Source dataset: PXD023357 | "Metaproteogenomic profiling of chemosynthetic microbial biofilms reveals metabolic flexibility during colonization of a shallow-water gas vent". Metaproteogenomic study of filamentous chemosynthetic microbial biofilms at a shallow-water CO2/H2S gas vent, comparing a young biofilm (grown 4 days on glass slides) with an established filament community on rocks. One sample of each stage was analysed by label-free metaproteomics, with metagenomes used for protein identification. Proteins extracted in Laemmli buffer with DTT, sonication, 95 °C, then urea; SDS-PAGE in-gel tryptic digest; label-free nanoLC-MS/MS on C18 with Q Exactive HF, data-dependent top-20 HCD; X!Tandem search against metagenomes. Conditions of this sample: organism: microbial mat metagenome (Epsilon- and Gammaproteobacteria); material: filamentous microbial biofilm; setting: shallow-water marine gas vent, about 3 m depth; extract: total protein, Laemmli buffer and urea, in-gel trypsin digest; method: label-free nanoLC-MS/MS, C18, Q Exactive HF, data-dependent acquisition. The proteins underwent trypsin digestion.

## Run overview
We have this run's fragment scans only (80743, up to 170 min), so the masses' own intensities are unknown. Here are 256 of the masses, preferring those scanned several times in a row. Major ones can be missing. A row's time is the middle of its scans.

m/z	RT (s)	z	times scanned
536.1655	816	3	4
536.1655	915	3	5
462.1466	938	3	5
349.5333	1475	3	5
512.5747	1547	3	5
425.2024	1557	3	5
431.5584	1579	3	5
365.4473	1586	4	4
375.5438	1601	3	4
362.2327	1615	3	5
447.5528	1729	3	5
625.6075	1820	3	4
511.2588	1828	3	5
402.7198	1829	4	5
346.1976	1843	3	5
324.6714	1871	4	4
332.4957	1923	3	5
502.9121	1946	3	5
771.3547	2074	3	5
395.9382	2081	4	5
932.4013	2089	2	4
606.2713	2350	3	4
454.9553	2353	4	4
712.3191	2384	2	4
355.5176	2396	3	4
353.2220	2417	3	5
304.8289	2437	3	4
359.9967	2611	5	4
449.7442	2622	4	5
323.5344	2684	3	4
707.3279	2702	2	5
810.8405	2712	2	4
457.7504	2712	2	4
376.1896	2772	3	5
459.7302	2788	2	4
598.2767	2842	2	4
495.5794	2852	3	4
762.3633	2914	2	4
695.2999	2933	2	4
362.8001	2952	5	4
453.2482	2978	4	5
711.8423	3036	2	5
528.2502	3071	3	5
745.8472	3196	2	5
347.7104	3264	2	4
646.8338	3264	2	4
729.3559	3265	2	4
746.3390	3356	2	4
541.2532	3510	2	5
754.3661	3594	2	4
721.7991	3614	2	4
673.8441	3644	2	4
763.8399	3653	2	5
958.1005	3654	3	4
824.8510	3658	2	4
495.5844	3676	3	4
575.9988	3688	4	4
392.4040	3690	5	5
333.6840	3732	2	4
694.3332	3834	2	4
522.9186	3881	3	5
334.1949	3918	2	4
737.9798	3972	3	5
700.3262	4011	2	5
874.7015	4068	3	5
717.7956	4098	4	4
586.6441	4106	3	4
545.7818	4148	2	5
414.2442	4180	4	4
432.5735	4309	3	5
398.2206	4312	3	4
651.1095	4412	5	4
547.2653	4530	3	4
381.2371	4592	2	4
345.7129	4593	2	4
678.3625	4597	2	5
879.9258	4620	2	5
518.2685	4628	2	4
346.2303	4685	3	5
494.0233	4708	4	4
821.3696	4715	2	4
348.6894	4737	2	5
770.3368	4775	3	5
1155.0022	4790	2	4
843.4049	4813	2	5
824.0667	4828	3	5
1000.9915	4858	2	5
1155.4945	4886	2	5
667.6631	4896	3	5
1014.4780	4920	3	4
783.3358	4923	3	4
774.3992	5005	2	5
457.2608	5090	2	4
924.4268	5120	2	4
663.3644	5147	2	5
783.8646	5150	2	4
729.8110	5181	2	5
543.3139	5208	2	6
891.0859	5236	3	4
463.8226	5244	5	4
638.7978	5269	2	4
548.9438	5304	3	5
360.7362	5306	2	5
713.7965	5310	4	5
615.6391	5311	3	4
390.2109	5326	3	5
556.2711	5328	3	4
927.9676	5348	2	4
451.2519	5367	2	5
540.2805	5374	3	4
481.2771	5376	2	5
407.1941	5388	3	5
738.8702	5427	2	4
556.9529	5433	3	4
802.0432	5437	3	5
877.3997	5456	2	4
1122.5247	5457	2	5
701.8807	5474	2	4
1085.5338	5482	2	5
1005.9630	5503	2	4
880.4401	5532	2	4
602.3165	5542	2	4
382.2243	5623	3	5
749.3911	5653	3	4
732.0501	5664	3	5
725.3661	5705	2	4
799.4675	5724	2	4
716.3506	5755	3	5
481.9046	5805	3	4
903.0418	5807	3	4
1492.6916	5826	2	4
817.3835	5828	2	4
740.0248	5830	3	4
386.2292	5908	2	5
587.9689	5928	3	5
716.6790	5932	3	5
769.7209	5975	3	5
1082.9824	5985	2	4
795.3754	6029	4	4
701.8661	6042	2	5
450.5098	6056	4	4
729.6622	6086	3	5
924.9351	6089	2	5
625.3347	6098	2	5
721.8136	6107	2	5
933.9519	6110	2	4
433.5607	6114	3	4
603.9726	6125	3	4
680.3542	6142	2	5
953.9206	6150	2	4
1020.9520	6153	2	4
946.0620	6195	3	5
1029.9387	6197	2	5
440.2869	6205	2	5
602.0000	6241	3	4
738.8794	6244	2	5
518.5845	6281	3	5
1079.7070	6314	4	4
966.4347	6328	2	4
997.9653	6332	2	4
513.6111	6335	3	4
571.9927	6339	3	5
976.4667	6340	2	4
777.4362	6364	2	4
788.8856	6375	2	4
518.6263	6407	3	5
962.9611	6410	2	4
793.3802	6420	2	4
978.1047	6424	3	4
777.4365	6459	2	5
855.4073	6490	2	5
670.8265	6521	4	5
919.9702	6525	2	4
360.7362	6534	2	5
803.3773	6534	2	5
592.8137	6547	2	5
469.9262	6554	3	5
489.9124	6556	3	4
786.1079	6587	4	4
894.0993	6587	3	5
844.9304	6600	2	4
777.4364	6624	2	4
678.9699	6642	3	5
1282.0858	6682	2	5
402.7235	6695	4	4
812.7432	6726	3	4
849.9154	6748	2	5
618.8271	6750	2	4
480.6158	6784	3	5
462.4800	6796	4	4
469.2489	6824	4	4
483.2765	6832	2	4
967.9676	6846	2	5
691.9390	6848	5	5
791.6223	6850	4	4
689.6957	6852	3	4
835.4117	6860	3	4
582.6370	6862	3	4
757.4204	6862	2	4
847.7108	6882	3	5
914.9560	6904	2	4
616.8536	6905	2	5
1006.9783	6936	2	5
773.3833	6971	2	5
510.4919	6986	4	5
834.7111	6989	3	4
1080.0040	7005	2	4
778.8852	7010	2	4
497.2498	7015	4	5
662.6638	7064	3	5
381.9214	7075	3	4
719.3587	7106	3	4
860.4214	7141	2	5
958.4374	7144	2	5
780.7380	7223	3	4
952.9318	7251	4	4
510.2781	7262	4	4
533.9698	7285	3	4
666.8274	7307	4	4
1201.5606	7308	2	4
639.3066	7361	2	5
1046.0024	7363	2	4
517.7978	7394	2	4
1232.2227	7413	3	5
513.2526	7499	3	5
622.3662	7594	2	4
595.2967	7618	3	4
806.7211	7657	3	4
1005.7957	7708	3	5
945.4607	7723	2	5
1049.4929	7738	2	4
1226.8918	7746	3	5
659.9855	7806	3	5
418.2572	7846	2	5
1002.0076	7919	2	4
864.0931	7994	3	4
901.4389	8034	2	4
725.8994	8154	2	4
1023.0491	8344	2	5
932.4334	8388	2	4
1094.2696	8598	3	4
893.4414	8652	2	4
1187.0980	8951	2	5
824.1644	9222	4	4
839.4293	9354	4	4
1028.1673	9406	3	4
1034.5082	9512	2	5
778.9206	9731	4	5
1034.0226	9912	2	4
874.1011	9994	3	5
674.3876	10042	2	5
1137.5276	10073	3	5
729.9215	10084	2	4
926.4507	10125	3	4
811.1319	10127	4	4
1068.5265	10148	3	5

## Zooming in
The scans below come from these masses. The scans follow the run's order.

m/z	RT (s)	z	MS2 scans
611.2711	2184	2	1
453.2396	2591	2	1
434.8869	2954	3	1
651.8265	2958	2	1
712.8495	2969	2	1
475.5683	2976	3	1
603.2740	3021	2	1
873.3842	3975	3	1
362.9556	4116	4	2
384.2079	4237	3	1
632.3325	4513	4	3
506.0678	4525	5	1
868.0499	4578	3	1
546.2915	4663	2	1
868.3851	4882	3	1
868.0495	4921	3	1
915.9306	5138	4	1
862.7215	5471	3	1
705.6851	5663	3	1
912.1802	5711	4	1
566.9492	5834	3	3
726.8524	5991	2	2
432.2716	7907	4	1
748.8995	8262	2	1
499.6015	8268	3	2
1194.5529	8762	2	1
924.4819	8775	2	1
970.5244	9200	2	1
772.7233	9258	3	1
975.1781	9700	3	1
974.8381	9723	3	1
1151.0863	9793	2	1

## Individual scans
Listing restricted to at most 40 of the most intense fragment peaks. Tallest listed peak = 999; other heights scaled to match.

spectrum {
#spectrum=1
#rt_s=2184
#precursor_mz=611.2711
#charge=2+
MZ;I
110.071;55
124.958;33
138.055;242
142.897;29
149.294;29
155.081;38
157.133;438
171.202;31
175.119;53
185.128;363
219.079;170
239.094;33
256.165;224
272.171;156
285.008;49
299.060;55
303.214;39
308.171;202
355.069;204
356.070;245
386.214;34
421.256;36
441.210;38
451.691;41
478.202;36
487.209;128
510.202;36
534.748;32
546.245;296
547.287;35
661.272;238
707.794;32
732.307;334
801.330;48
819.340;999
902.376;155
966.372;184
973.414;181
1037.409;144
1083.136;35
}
Putative peptide: ALAM[Oxidation]SADC[Carbamidomethyl]NPR 99%
Peak assignments: a2 157.133, y1 175.119, b2 185.128, internal AM[Oxidation] 219.079, b3 256.165, y2 272.171, y3 386.214, y9-H2O^2 510.202, y4 546.245, y5 661.272, y6 732.307, y7-H2O 801.330, y7 819.340, y8-CH4SO 902.376, y8 966.372, y9-CH4SO 973.414, y9 1037.409

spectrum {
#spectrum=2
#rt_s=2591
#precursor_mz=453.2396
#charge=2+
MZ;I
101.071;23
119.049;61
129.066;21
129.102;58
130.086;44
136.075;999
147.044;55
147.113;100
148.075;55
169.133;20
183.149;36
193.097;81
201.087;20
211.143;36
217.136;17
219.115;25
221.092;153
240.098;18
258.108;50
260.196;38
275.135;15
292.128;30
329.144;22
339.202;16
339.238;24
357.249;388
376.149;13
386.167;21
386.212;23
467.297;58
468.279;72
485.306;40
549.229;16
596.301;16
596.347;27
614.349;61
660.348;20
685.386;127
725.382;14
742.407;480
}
Putative peptide: YGAEQPLK 99%
Peak assignments: imm. Q 101.071, internal GA 129.066, y1-H2O 129.102, y1-NH3 130.086, imm. Y 136.075, y1 147.113, internal PL-CO 183.149, a2 193.097, internal AE 201.087, internal PL 211.143, b2 221.092, internal EQ-H2O 240.098, internal EQ 258.108, y2 260.196, b3 292.128, internal AEQ 329.144, internal QPL 339.202, y3-H2O 339.238, y3 357.249, internal GAEQ 386.167, y4-H2O 467.297, y4-NH3 468.279, y4 485.306, b5 549.229, y5 614.349, y6 685.386, y7-NH3 725.382, y7 742.407

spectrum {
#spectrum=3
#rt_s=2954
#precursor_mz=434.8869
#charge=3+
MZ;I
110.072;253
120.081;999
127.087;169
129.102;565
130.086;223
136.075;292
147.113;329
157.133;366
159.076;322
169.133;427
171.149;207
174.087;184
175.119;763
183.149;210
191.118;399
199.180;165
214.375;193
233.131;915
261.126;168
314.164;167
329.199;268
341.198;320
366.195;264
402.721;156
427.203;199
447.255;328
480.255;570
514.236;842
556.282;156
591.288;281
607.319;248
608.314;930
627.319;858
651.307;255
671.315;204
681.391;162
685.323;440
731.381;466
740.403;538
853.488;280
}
Putative peptide: NSTM[Oxidation]IIISHDR 99%
Peak assignments: imm. H 110.072, a2 174.087, y1 175.119, y5^2 314.164, y3 427.203, y4 514.236, y5 627.319, y6 740.403, y7 853.488

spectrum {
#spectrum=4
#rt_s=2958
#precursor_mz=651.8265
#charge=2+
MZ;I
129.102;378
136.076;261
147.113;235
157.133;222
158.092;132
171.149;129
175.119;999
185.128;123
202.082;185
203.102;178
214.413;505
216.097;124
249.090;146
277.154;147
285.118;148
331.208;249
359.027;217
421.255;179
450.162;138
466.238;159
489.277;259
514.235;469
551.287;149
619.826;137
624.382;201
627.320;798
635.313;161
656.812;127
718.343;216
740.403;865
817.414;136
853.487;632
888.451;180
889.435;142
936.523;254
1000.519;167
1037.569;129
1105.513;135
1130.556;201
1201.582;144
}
The same neutral mass as scan 3, in a different charge state and at about the same time. Shared peaks include scan 3's y1, y4, y5, y6 and y7.
Putative peptide: NSTM[Oxidation]IIISHDR 99%
Peak assignments: y1-NH3 158.092, y1 175.119, b2 202.082, internal TM[Oxidation] 249.090, b3-H2O 285.118, b4 450.162, y4 514.235, y9^2 551.287, prec-CH4SO^2 619.826, y5 627.320, y6 740.403, y7 853.487, y8-CH4SO 936.523, y8 1000.519, y9-CH4SO 1037.569

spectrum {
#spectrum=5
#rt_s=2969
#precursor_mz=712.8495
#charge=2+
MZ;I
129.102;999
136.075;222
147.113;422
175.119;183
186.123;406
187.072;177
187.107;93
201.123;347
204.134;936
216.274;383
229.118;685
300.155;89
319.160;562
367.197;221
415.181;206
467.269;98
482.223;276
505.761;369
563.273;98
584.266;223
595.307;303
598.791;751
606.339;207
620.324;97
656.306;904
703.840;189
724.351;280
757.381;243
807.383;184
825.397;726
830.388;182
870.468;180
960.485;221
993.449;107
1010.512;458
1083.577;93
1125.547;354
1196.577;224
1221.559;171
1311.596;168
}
Putative peptide: LDADGKTELYDGK 99%
Peak assignments: y1-H2O 129.102, imm. Y 136.075, y1 147.113, y2-H2O 186.123, internal DA 187.072, y2-NH3 187.107, a2 201.123, y2 204.134, b2 229.118, b3 300.155, y3 319.160, b4 415.181, y4 482.223, y9^2 505.761, y10^2 563.273, y5 595.307, y11^2 598.791, y12^2 656.306, prec-H2O^2 703.840, y6 724.351, y7-H2O 807.383, y7 825.397, b8 830.388, y9 1010.512, y10 1125.547, y11 1196.577, b11 1221.559, y12 1311.596

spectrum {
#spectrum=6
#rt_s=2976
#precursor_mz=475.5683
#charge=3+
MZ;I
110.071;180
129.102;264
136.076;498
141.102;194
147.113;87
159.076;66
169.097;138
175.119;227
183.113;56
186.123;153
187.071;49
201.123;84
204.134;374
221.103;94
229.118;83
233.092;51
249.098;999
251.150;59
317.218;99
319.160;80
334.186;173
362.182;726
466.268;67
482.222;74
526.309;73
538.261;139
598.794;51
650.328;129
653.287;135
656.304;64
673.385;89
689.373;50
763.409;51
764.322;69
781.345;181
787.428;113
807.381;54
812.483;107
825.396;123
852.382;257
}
The same neutral mass as scan 5, at another charge and at about the same time. Recurring here: scan 5's b2, y1, y2, y3, y4, y7, y11^2 and y12^2.
Putative peptide: LDADGKTELYDGK 99%
Peak assignments: y1-H2O 129.102, imm. Y 136.076, y1 147.113, y2-H2O 186.123, a2 201.123, y2 204.134, b2 229.118, y3 319.160, y4 482.222, y11^2 598.794, y12^2 656.304, y7-H2O 807.381, y7 825.396

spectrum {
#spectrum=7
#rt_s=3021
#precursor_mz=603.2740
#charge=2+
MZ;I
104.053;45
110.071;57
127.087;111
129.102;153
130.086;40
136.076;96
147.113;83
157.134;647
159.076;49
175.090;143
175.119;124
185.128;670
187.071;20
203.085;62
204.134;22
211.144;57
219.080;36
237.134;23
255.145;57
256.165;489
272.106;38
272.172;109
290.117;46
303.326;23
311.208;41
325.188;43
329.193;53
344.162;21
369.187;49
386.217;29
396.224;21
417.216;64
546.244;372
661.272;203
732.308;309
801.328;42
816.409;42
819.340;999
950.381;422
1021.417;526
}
Relative to scan 1, this peptide measures about 15.99 Da lighter. Shared peaks include that scan's b3, y1, y2, y3, y4, y5, y6 and y7. Moved by the same mass: scan 1's y8 to 950.381, y9 to 1021.417.
Putative peptide: ALAMSADC[Carbamidomethyl]NPR 99%
Peak assignments: imm. M 104.053, a2 157.134, internal SA 159.076, internal AM-CO 175.090, y1 175.119, b2 185.128, internal AD 187.071, internal AM 203.085, internal MS 219.080, y2-NH3 255.145, b3 256.165, internal AMS-H2O 272.106, y2 272.172, internal AMS 290.117, y3-NH3 369.187, y3 386.217, y4 546.244, y5 661.272, y6 732.308, y7-H2O 801.328, y7 819.340, y8 950.381, y9 1021.417

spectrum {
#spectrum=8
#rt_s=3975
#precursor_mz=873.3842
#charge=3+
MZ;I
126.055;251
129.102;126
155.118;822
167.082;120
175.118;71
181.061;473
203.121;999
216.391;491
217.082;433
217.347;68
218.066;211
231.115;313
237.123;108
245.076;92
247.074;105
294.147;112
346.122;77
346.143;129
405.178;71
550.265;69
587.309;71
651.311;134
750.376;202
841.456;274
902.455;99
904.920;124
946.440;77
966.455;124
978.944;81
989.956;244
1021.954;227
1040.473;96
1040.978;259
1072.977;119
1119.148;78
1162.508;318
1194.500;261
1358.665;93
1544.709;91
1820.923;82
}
Putative peptide: VMDETSM[Oxidation]TYGETYKSEVTGAQM[Oxidation]K 99%
Peak assignments: y1-H2O 129.102, a2 203.121, b2 231.115, y2 294.147, internal DET 346.122, b3 346.143, y3-NH3 405.178, y5 550.265, y6-CH4SO 587.309, y6 651.311, y7 750.376, y9-CH4SO 902.455, y16^2 904.920, y9 966.455, y18-CH4SO^2 989.956, y18^2 1021.954, y21-CH4SO^2 1162.508, y21^2 1194.500, y12 1358.665, y14 1544.709

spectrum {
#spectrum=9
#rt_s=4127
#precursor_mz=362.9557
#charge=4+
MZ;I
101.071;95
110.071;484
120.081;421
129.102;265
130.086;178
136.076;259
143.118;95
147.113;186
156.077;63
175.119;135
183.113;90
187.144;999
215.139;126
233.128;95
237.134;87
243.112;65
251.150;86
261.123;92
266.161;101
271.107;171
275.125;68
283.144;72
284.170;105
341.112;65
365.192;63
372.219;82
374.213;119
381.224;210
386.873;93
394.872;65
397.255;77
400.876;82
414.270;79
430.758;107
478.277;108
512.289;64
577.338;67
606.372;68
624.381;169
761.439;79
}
Putative peptide: TLNPYVHGGILHK 99%
Peak assignments: imm. H 110.071, y1-H2O 129.102, y1-NH3 130.086, imm. Y 136.076, y1 147.113, a2 187.144, b2 215.139, internal PY-CO 233.128, internal VH 237.134, internal LH 251.150, internal PY 261.123, y2-H2O 266.161, y2 284.170, internal HGGI 365.192, y10^3 374.213, y7^2 381.224, y3 397.255, y8^2 430.758, y9^2 512.289, y6 624.381, y7 761.439

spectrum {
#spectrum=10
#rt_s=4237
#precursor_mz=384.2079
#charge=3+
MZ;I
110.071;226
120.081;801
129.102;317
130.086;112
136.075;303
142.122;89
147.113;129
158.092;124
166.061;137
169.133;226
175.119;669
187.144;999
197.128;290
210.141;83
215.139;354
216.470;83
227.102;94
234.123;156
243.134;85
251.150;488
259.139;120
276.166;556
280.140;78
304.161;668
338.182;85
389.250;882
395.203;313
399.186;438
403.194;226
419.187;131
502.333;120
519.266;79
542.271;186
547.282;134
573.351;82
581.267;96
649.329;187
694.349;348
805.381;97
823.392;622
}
Putative peptide: ITIEFKDER 99%
Peak assignments: imm. F 120.081, y1-NH3 158.092, y1 175.119, a2 187.144, b2-H2O 197.128, b2 215.139, internal IE 243.134, y2 304.161, y6-H2O^2 403.194, y3 419.187, y8^2 519.266, y4 547.282, y5 694.349, y6-H2O 805.381, y6 823.392

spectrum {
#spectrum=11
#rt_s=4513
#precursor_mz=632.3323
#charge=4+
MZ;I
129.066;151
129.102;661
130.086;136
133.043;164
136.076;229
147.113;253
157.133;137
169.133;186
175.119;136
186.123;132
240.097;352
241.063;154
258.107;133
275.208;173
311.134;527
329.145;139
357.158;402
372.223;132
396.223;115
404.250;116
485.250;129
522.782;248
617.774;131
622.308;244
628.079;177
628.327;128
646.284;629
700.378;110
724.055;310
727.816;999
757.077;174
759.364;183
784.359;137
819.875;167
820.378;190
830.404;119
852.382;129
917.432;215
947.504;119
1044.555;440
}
Putative peptide: C[Carbamidomethyl]PVAAIRPAM[Oxidation]VDGKPSLEVDEKK 90%
Peak assignments: y1-H2O 129.102, y1-NH3 130.086, a1 133.043, y1 147.113, y2 275.208, b3 357.158, y3 404.250, y9^2 522.782, prec-NH3^4 628.079, prec-NH3^4 isotope 628.327, y19^3 700.378, y20^3 724.055, y21^3 757.077, y8 947.504, y9 1044.555

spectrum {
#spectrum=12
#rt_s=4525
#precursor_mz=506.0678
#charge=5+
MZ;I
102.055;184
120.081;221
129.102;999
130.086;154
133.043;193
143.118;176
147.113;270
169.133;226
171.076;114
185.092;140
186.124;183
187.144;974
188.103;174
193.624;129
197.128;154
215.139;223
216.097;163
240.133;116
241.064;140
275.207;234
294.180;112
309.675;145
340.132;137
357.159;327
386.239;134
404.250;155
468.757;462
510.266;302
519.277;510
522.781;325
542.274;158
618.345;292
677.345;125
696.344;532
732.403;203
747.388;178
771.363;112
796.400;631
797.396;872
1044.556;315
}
The same neutral mass as scan 11, in a different charge state and at about the same time. Shared peaks include scan 11's b3, y1, y2, y3, y9 and y9^2.
Putative peptide: C[Carbamidomethyl]PVAAIRPAM[Oxidation]VDGKPSLEVDEKK 90%
Peak assignments: imm. E 102.055, y1-H2O 129.102, y1-NH3 130.086, a1 133.043, y1 147.113, y3-H2O^2 193.624, y2 275.207, y5^2 309.675, b3 357.159, y3-H2O 386.239, y3 404.250, b9^2 468.757, y4 519.277, y9^2 522.781, b10^2 542.274, y5 618.345, y6 747.388, y9 1044.556

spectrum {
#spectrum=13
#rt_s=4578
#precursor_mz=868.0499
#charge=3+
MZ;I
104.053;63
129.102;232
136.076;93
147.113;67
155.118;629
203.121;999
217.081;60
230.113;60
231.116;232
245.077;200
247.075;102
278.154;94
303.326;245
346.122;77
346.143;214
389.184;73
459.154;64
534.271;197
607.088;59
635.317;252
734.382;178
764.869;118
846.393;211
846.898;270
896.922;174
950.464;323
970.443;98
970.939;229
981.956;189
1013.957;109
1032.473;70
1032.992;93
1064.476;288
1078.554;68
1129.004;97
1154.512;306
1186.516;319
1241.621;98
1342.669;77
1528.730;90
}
Compared with scan 8, this peptide measures about 16.00 Da lighter. The peaks in common include scan 8's b2 and b3. Shifted by that mass: scan 8's y5 to 534.271, y6 to 635.317, y7 to 734.382, y9 to 950.464, y12 to 1342.669.
Putative peptide: VMDETSM[Oxidation]TYGETYKSEVTGAQMK 99%
Peak assignments: imm. M 104.053, y1-H2O 129.102, imm. Y 136.076, y1 147.113, a2 203.121, internal SE 217.081, internal TGA 230.113, b2 231.116, internal DE 245.077, internal MD 247.075, y2 278.154, internal DET 346.122, b3 346.143, y3-NH3 389.184, y5 534.271, y6 635.317, y7 734.382, y14^2 764.869, y15^2 846.393, y15^2 isotope 846.898, y16^2 896.922, y9 950.464, y17^2 970.443, y18-CH4SO^2 981.956, y18^2 1013.957, y19^2 1064.476, y10 1078.554, y20^2 1129.004, y21-CH4SO^2 1154.512, y21^2 1186.516, y11 1241.621, y12 1342.669, y14 1528.730

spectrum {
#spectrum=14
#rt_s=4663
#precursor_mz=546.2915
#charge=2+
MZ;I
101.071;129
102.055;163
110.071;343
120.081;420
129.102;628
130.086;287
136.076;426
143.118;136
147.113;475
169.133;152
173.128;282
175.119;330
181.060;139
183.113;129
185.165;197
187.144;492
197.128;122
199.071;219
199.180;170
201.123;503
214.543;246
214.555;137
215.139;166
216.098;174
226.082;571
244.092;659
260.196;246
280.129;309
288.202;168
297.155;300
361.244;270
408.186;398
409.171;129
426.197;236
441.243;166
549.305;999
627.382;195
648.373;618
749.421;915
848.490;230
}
Putative peptide: ENVTVGMTLK 99%
Peak assignments: a1 102.055, y1-H2O 129.102, y1-NH3 130.086, y1 147.113, internal VT-CO 173.128, internal VT-H2O 183.113, internal TL-CO 187.144, internal TL-H2O 197.128, internal VT 201.123, internal TL 215.139, a2 216.098, b2-H2O 226.082, b2 244.092, y2 260.196, y3 361.244, b4-H2O 426.197, y5 549.305, y6 648.373, y7 749.421, y8 848.490

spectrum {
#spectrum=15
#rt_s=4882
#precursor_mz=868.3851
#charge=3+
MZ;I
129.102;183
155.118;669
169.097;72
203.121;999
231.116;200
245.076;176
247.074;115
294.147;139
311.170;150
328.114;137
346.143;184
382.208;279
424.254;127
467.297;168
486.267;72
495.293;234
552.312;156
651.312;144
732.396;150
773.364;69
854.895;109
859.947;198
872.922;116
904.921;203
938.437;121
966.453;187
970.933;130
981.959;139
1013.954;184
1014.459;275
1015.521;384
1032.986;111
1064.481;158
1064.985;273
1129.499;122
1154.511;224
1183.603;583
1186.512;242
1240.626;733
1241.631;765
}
Putative peptide: VMDETSMTYGETYKSEVTGAQM[Oxidation]K as its M+1 isotope 90%
Peak assignments: y1-H2O 129.102, a2 203.121, b2 231.116, y2 294.147, b3 346.143, y5-CH4SO 486.267, y6 651.312, y16-CH4SO^2 872.922, y16^2 904.921, y9 966.453, y18-CH4SO^2 981.959, y18^2 1013.954, y18^2 isotope 1014.459, y19^2 1064.481, y19^2 isotope 1064.985, y21-CH4SO^2 1154.511, y21^2 1186.512

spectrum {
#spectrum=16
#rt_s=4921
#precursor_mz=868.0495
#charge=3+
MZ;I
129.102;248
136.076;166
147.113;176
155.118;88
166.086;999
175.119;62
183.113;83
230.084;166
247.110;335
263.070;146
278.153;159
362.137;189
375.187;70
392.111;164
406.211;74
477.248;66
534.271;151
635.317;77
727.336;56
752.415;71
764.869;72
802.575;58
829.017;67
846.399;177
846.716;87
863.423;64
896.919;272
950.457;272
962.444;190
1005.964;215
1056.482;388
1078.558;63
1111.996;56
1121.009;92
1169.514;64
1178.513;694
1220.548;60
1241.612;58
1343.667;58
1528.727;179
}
The same precursor as scan 13, but 6 min later. A modification may sit on another residue here, which would move the fragments between the two sites. The peaks in common include scan 13's y6, y9, y10, y11, y14, y14^2, y15^2 and y16^2.
Putative peptide: VM[Oxidation]DETSMTYGETYKSEVTGAQMK 99%
Peak assignments: y1-H2O 129.102, imm. Y 136.076, y1 147.113, b2-CH4SO 183.113, b2 247.110, internal M[Oxidation]D 263.070, y2 278.153, b3 362.137, internal M[Oxidation]DE 392.111, y3 406.211, y4 477.248, y5 534.271, y6 635.317, y14^2 764.869, y15^2 846.399, prec-CH4SO^3 846.716, y8 863.423, y16^2 896.919, y9 950.457, y17^2 962.444, y18^2 1005.964, y19^2 1056.482, y10 1078.558, y20-H2O^2 1111.996, y20^2 1121.009, y21-H2O^2 1169.514, y21^2 1178.513, y11 1241.612, y14 1528.727

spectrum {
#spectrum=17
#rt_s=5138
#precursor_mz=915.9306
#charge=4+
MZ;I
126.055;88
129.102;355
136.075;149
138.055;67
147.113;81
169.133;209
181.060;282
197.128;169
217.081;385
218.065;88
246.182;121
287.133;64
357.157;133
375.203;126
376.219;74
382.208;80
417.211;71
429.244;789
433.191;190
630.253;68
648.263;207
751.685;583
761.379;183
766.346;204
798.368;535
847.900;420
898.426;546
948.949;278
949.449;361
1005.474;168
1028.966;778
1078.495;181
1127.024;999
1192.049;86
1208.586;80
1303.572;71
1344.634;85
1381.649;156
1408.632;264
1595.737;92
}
Putative peptide: ASGM[Oxidation]EGVKPGVYSEPVC[Carbamidomethyl]TTVGSQDTTGAMTRDEVK 90%
Peak assignments: y1-H2O 129.102, imm. Y 136.075, y1 147.113, internal PV-CO 169.133, internal PV 197.128, internal SE 217.081, y2 246.182, internal PVC[Carbamidomethyl] 357.157, internal PGVY 417.211, b7-H2O 630.253, b7 648.263, y21^3 751.685, y15^2 798.368, y16^2 847.900, y17^2 898.426, y18^2 948.949, y18^2 isotope 949.449, y19^2 1028.966, y20^2 1078.495, y21^2 1127.024, y11 1208.586, b14-CH4SO 1344.634, b14 1408.632, y15 1595.737

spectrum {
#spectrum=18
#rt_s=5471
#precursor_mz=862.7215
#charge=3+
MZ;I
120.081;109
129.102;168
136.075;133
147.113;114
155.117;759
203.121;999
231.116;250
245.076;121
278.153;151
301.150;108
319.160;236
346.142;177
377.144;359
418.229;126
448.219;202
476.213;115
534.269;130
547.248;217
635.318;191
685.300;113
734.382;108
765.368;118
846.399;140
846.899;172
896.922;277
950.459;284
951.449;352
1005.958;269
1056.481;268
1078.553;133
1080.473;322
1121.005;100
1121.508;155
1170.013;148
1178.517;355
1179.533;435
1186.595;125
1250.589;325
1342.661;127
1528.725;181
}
Relative to scan 16, this peptide measures about 15.98 Da lighter. The peaks in common include scan 16's y10, y14, y15^2, y16^2, y18^2, y19^2, y20^2 and y21^2.
Putative peptide: VMDETSMTYGETYKSEVTGAQMK 99%
Peak assignments: y1-H2O 129.102, imm. Y 136.075, y1 147.113, a2 203.121, b2 231.116, internal DE 245.076, y2 278.153, b3 346.142, y5 534.269, y6 635.318, y7 734.382, y15^2 846.399, y15^2 isotope 846.899, y16^2 896.922, y9 950.459, y18^2 1005.958, y19^2 1056.481, y10 1078.553, y20^2 1121.005, y20^2 isotope 1121.508, y21-NH3^2 1170.013, y21^2 1178.517, y12 1342.661, y14 1528.725

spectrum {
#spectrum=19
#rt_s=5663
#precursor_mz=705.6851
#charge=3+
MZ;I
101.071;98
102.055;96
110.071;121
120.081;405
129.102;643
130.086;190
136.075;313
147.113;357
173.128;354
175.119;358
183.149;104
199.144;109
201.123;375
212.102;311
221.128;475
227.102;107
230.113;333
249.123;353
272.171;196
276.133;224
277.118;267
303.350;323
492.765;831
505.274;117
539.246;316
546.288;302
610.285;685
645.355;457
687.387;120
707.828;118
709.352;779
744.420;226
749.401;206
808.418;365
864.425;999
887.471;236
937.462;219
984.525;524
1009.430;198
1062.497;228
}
Putative peptide: KYNVMLDPDTEVVATM[Oxidation]GSK as its M+1 isotope 90%
Peak assignments: imm. E 102.055, y1-H2O 129.102, y1-NH3 130.086, imm. Y 136.075, y1 147.113, b4 505.274, y5 539.246, y6-CH4SO 546.288, y6 610.285, y7-CH4SO 645.355, y7 709.352, y8-CH4SO 744.420, b6 749.401, y8 808.418, b7 864.425, y9 937.462

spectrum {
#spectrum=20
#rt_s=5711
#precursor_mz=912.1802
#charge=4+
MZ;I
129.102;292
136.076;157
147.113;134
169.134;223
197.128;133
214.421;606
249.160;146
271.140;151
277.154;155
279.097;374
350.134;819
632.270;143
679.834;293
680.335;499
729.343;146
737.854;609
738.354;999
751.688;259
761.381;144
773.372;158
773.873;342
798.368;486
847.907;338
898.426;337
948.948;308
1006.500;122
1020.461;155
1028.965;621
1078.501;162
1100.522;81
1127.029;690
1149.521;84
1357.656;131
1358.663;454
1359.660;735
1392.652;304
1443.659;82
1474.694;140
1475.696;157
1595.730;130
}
Putative peptide: ASGMEGVKPGVYSEPVC[Carbamidomethyl]TTVGSQDTTGAMTRDEVK as its M+1 isotope 90%
Peak assignments: y1-H2O 129.102, imm. Y 136.076, y1 147.113, b7 632.270, y21^3 751.688, y15^2 798.368, y16^2 847.907, y17^2 898.426, y18^2 948.948, y9 1006.500, y19-NH3^2 1020.461, y19^2 1028.965, y20^2 1078.501, y21^2 1127.029, b14 1392.652, y15 1595.730

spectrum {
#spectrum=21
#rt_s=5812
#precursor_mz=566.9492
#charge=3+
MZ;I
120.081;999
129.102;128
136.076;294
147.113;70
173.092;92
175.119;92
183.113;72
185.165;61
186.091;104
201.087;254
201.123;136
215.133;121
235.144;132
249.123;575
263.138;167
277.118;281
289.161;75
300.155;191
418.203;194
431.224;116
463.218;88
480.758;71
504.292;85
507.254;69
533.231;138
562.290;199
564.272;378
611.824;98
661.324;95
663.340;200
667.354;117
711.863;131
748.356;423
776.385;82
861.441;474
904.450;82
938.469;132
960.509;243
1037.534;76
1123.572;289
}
Putative peptide: FEAEVYVLSKDEGGR 99%
Peak assignments: imm. F 120.081, imm. Y 136.076, internal EA-CO 173.092, y1 175.119, internal LS-H2O 183.113, internal EA 201.087, internal LS 201.123, internal VY-CO 235.144, a2 249.123, internal VY 263.138, b2 277.118, y3 289.161, internal AEV 300.155, y4 418.203, y8^2 431.224, internal AEVY 463.218, y9^2 480.758, y5 533.231, y10^2 562.290, y11^2 611.824, y6 661.324, y13^2 711.863, y7 748.356, y14^2 776.385, y8 861.441, y9 960.509, y10 1123.572
Probable second peptide in the scan: GHPLVYVGDVVGTGSSR [z=3] - b5 504.292, y5 507.254, y6 564.272, y7 663.340, b6 667.354, b9 938.469, b10 1037.534

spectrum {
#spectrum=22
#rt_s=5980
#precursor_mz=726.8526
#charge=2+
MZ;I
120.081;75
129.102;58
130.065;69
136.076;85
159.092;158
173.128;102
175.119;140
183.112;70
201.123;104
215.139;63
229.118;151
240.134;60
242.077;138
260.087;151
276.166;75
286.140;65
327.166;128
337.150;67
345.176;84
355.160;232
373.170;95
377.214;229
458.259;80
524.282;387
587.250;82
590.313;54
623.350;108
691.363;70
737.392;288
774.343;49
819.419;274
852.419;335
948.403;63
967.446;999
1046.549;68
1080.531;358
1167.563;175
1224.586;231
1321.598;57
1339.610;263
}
Putative peptide: LN[Deamidated]GSIDDNVFTTR 98%
Peak assignments: imm. F 120.081, y1 175.119, a2 201.123, b2 229.118, internal N[Deamidated]GS-H2O 242.077, internal N[Deamidated]GS 260.087, y2 276.166, b3 286.140, a4 345.176, b4-H2O 355.160, b4 373.170, y3 377.214, y4 524.282, y5 623.350, y6 737.392, y7 852.419, y8 967.446, y9 1080.531, y10 1167.563, y11 1224.586, y12-H2O 1321.598, y12 1339.610

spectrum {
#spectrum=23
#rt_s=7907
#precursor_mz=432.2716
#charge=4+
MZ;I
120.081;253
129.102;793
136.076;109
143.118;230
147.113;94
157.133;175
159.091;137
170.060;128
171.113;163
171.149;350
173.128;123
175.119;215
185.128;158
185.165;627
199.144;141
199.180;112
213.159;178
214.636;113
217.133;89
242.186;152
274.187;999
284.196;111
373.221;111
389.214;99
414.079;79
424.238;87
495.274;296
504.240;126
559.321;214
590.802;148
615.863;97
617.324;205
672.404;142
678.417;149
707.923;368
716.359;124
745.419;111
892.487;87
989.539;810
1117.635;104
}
Putative peptide: LVVAIIKPFKLDDVR 99%
Peak assignments: imm. F 120.081, internal VA-CO 143.118, internal AI-CO 157.133, internal VA 171.113, internal VV-CO 171.149, y1 175.119, internal AI 185.128, a2 185.165, internal VV 199.144, b2 213.159, internal IK 242.186, y2 274.187, internal VAI 284.196, internal KPF 373.221, y3 389.214, y8^2 495.274, y4 504.240, y9^2 559.321, y10^2 615.863, y5 617.324, y11^2 672.404, y12^2 707.923, internal PFKLDD 716.359, y6 745.419, y7 892.487, y8 989.539, y9 1117.635

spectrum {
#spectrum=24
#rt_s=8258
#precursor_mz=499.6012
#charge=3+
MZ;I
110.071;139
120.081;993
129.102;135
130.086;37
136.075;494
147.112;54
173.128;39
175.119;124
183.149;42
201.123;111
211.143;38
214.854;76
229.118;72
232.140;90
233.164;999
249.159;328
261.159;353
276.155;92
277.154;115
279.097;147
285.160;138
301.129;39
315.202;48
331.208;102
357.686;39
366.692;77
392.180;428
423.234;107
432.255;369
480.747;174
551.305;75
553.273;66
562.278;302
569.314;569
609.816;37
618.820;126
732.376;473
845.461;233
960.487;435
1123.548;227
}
Putative peptide: LFLYDLYHTVGR 99%
Peak assignments: imm. H 110.071, imm. F 120.081, imm. Y 136.075, internal TV-CO 173.128, y1 175.119, internal TV 201.123, internal DL 229.118, y2 232.140, a2 233.164, internal LY-CO 249.159, b2 261.159, y5-H2O^2 276.155, internal LY 277.154, internal YD 279.097, y5^2 285.160, internal YH 301.129, y3 331.208, y6-H2O^2 357.686, y6^2 366.692, internal LYD 392.180, y7^2 423.234, y4 432.255, y8^2 480.747, y5-H2O 551.305, y9-H2O^2 553.273, y9^2 562.278, y5 569.314, y10-H2O^2 609.816, y10^2 618.820, y6 732.376, y7 845.461, y8 960.487, y9 1123.548

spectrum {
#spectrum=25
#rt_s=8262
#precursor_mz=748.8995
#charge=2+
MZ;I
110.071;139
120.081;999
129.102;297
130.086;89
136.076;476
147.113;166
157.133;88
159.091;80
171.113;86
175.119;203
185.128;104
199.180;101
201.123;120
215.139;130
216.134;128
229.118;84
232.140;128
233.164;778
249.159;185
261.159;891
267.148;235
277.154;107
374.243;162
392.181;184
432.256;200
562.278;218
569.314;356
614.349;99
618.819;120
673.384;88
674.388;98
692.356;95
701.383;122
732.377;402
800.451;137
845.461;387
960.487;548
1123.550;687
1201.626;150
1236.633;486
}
The same neutral mass as scan 24, in a different charge state and at about the same time. Shared peaks include scan 24's y4, y5, y6, y7, y8, y9, y9^2 and y10^2.
Putative peptide: LFLYDLYHTVGR 99%
Peak assignments: imm. H 110.071, imm. F 120.081, imm. Y 136.076, y1 175.119, internal TV 201.123, internal DL 229.118, y2 232.140, a2 233.164, internal LY-CO 249.159, b2 261.159, internal LY 277.154, b3 374.243, internal LYD 392.181, y4 432.256, y9^2 562.278, y5 569.314, y10^2 618.819, y11^2 692.356, y6 732.377, y7 845.461, y8 960.487, y9 1123.550, y10 1236.633

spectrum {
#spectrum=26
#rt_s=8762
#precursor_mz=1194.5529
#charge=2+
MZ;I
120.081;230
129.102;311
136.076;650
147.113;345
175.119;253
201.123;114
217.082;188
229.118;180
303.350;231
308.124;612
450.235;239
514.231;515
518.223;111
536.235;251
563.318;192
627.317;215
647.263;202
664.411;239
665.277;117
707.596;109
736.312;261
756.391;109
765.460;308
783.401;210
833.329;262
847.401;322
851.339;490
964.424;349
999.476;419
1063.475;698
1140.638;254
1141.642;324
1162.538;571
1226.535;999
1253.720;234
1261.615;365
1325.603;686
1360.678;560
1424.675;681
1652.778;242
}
Putative peptide: SGYLDEADIVVYSEGYLGM[Oxidation]YK 99%
Peak assignments: y1-H2O 129.102, imm. Y 136.076, y1 147.113, internal LD-CO 201.123, internal SE 217.082, internal LD 229.118, b3 308.124, y4-CH4SO 450.235, y4 514.231, b5-H2O 518.223, b5 536.235, y5-CH4SO 563.318, y5 627.317, b6-H2O 647.263, b6 665.277, b7 736.312, y7-CH4SO 783.401, b8-H2O 833.329, y7 847.401, b8 851.339, b9 964.424, y9-CH4SO 999.476, y10-CH4SO 1162.538, y10 1226.535, y11-CH4SO 1261.615, y12-CH4SO 1360.678, y12 1424.675, y14 1652.778

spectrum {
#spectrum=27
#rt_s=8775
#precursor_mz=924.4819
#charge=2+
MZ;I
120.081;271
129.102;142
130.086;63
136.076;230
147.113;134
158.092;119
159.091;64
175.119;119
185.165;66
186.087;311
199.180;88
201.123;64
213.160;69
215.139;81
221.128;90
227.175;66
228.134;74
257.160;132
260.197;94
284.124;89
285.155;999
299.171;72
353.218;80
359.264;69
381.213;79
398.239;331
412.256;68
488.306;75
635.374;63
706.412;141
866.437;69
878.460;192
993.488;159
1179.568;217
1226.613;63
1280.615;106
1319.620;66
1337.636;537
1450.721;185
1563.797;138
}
Putative peptide: NAVLLGTWDGN[Deamidated]AFEVIK 98%
Peak assignments: imm. F 120.081, y1-H2O 129.102, y1-NH3 130.086, y1 147.113, a2 158.092, imm. W 159.091, internal VL-CO 185.165, b2 186.087, internal LL-CO 199.180, internal VL 213.160, internal LL 227.175, a3 257.160, y2 260.197, b3 285.155, y3 359.264, b4-NH3 381.213, b4 398.239, y4 488.306, y5 635.374, y6 706.412, y8 878.460, y9 993.488, y10 1179.568, y11 1280.615, y12-H2O 1319.620, y12 1337.636, y13 1450.721, y14 1563.797

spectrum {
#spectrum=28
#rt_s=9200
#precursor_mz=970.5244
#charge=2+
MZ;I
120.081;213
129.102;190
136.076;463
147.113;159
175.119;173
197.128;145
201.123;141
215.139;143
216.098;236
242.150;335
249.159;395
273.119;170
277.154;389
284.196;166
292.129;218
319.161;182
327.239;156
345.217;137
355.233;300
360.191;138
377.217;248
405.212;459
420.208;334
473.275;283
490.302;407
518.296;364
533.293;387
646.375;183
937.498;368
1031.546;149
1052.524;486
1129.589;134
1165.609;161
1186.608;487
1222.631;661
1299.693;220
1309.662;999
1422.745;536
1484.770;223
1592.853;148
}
Putative peptide: LYAGLLSGIEGSFVLTGDK 99%
Peak assignments: imm. F 120.081, y1-H2O 129.102, imm. Y 136.076, y1 147.113, internal LT-H2O 197.128, internal LS 201.123, internal LT 215.139, internal AGL 242.150, a2 249.159, b2 277.154, internal GLL 284.196, internal YAG 292.129, y3 319.161, internal AGLL 355.233, a4 377.217, b4 405.212, y4 420.208, a5 490.302, b5 518.296, y5 533.293, y10 1052.524, y11 1165.609, y12 1222.631, y13 1309.662, y14 1422.745, y16 1592.853

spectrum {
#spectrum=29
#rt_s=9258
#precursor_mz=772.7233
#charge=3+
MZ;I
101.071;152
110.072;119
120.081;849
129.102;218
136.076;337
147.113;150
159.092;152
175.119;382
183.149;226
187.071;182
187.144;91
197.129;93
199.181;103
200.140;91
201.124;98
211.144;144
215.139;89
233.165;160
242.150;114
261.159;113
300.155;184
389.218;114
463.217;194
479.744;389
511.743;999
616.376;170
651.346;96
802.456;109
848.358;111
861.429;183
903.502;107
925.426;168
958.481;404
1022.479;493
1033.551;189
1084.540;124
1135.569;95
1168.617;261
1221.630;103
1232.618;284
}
Putative peptide: GELFGPGNAQLPLPPMLM[Oxidation]FDR 55%; alternatively GELFGPGNAQLPLPPM[Oxidation]LMFDR 35%
The site of the modification is ambiguous.
Peak assignments (top candidate): imm. Q 101.071, imm. F 120.081, y1 175.119, internal LP-CO 183.149, b2 187.071, internal LP 211.144, internal LF-CO 233.165, internal QL 242.150, internal LF 261.159, b3 300.155, y7^2 463.217, y8-CH4SO^2 479.744, y8^2 511.743, y7-CH4SO 861.429, y7 925.426, y8-CH4SO 958.481, y8 1022.479, b11 1084.540, y9 1135.569, y10-CH4SO 1168.617, y10 1232.618

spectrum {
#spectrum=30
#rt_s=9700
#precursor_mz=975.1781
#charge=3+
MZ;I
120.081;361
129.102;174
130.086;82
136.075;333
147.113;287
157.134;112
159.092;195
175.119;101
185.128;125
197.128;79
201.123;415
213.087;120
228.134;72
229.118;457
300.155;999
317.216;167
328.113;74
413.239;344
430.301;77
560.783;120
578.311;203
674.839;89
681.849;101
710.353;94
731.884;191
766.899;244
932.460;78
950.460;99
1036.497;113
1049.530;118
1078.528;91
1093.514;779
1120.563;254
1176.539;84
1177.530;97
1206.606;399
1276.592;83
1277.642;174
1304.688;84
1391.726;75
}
Putative peptide: DIALPVLHMPQM[Oxidation]VALALGC[Carbamidomethyl]TESEIGLK as its M+1 isotope 45%; alternatively DIALPVLHM[Oxidation]PQMVALALGC[Carbamidomethyl]TESEIGLK as its M+1 isotope 40%
The site of the modification is ambiguous.
Peak assignments (top candidate): y1-H2O 129.102, y1-NH3 130.086, y1 147.113, internal IA-CO 157.134, internal IA 185.128, internal PV 197.128, a2 201.123, b2 229.118, b3 300.155, y3 317.216, b4 413.239, y4 430.301, internal PVLHM 578.311, b12^2 681.849, b14^2 766.899, y9 1036.497, y10 1093.514, y11 1206.606, y12 1277.642

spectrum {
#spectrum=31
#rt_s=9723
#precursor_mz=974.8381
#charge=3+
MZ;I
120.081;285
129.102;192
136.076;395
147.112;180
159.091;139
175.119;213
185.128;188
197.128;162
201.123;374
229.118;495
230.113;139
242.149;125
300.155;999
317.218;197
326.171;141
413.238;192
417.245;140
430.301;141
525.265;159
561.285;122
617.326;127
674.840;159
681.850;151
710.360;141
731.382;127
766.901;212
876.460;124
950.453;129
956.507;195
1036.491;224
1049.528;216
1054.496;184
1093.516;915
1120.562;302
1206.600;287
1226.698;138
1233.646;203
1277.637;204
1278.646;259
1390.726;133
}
Putative peptide: DIALPVLHMPQM[Oxidation]VALALGC[Carbamidomethyl]TESEIGLK 50%; alternatively DIALPVLHM[Oxidation]PQMVALALGC[Carbamidomethyl]TESEIGLK 40%
The site of the modification is ambiguous.
Peak assignments (top candidate): y1-H2O 129.102, y1 147.112, internal IA 185.128, internal PV 197.128, a2 201.123, b2 229.118, internal ALG 242.149, b3 300.155, y3 317.218, b4 413.238, y4 430.301, b12^2 681.850, b13^2 731.382, b14^2 766.901, y8 876.460, y9 1036.491, y10 1093.516, y11 1206.600, y12 1277.637, y12 isotope 1278.646, y13 1390.726

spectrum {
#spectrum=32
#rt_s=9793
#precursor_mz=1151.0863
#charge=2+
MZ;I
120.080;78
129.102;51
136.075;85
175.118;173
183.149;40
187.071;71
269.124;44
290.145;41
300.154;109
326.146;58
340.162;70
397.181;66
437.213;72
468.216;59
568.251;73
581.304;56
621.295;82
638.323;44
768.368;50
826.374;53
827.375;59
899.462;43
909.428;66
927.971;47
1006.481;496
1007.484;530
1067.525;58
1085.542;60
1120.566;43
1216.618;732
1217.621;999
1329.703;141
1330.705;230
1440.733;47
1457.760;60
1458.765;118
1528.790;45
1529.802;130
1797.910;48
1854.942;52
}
Putative peptide: GELFGPGNAQLPLPPMLMFDR as its M+1 isotope 80%; alternatively GELFGPGN[Deamidated]AQLPLPPMLMFDR 15%
Either deamidation, or the instrument picked a heavier isotope.
Peak assignments (top candidate): imm. F 120.080, y1 175.118, b2 187.071, internal PGN 269.124, y2 290.145, b3 300.154, internal GPGN 326.146, internal PGNA 340.162, y3 437.213, internal PGNAQ 468.216, y4 568.251, internal PGNAQL 581.304, b9-NH3 826.374, b9-NH3 isotope 827.375, y7 909.428, y8 1006.481, y8 isotope 1007.484, y10 1216.618, y10 isotope 1217.621, y11 1329.703, y11 isotope 1330.705, y12-NH3 1440.733, y12 1457.760, y12 isotope 1458.765, y13 1528.790, y13 isotope 1529.802

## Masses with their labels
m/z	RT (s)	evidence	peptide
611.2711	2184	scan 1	ALAM[Oxidation]SADC[Carbamidomethyl]NPR
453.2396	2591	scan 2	YGAEQPLK
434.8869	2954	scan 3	NSTM[Oxidation]IIISHDR
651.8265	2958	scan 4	NSTM[Oxidation]IIISHDR
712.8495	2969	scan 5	LDADGKTELYDGK
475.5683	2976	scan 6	LDADGKTELYDGK
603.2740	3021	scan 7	ALAMSADC[Carbamidomethyl]NPR
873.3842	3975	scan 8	VMDETSM[Oxidation]TYGETYKSEVTGAQM[Oxidation]K
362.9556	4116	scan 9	TLNPYVHGGILHK
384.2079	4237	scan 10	ITIEFKDER
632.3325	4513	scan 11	C[Carbamidomethyl]PVAAIRPAM[Oxidation]VDGKPSLEVDEKK
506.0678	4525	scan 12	C[Carbamidomethyl]PVAAIRPAM[Oxidation]VDGKPSLEVDEKK
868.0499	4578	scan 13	VMDETSM[Oxidation]TYGETYKSEVTGAQMK
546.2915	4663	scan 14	ENVTVGMTLK
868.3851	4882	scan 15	VMDETSMTYGETYKSEVTGAQM[Oxidation]K as its M+1 isotope
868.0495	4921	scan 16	VM[Oxidation]DETSMTYGETYKSEVTGAQMK
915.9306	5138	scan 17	ASGM[Oxidation]EGVKPGVYSEPVC[Carbamidomethyl]TTVGSQDTTGAMTRDEVK
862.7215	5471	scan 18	VMDETSMTYGETYKSEVTGAQMK
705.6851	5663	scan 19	KYNVMLDPDTEVVATM[Oxidation]GSK as its M+1 isotope
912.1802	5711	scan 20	ASGMEGVKPGVYSEPVC[Carbamidomethyl]TTVGSQDTTGAMTRDEVK as its M+1 isotope
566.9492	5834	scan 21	FEAEVYVLSKDEGGR
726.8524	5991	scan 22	LN[Deamidated]GSIDDNVFTTR
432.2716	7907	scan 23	LVVAIIKPFKLDDVR
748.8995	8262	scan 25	LFLYDLYHTVGR
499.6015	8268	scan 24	LFLYDLYHTVGR
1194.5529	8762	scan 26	SGYLDEADIVVYSEGYLGM[Oxidation]YK
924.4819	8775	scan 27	NAVLLGTWDGN[Deamidated]AFEVIK
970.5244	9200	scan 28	LYAGLLSGIEGSFVLTGDK
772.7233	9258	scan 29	GELFGPGNAQLPLPPMLM[Oxidation]FDR (site uncertain)
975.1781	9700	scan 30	DIALPVLHMPQM[Oxidation]VALALGC[Carbamidomethyl]TESEIGLK as its M+1 isotope (site uncertain)
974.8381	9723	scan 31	DIALPVLHMPQM[Oxidation]VALALGC[Carbamidomethyl]TESEIGLK (site uncertain)
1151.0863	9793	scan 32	GELFGPGNAQLPLPPMLMFDR as its M+1 isotope (uncertain)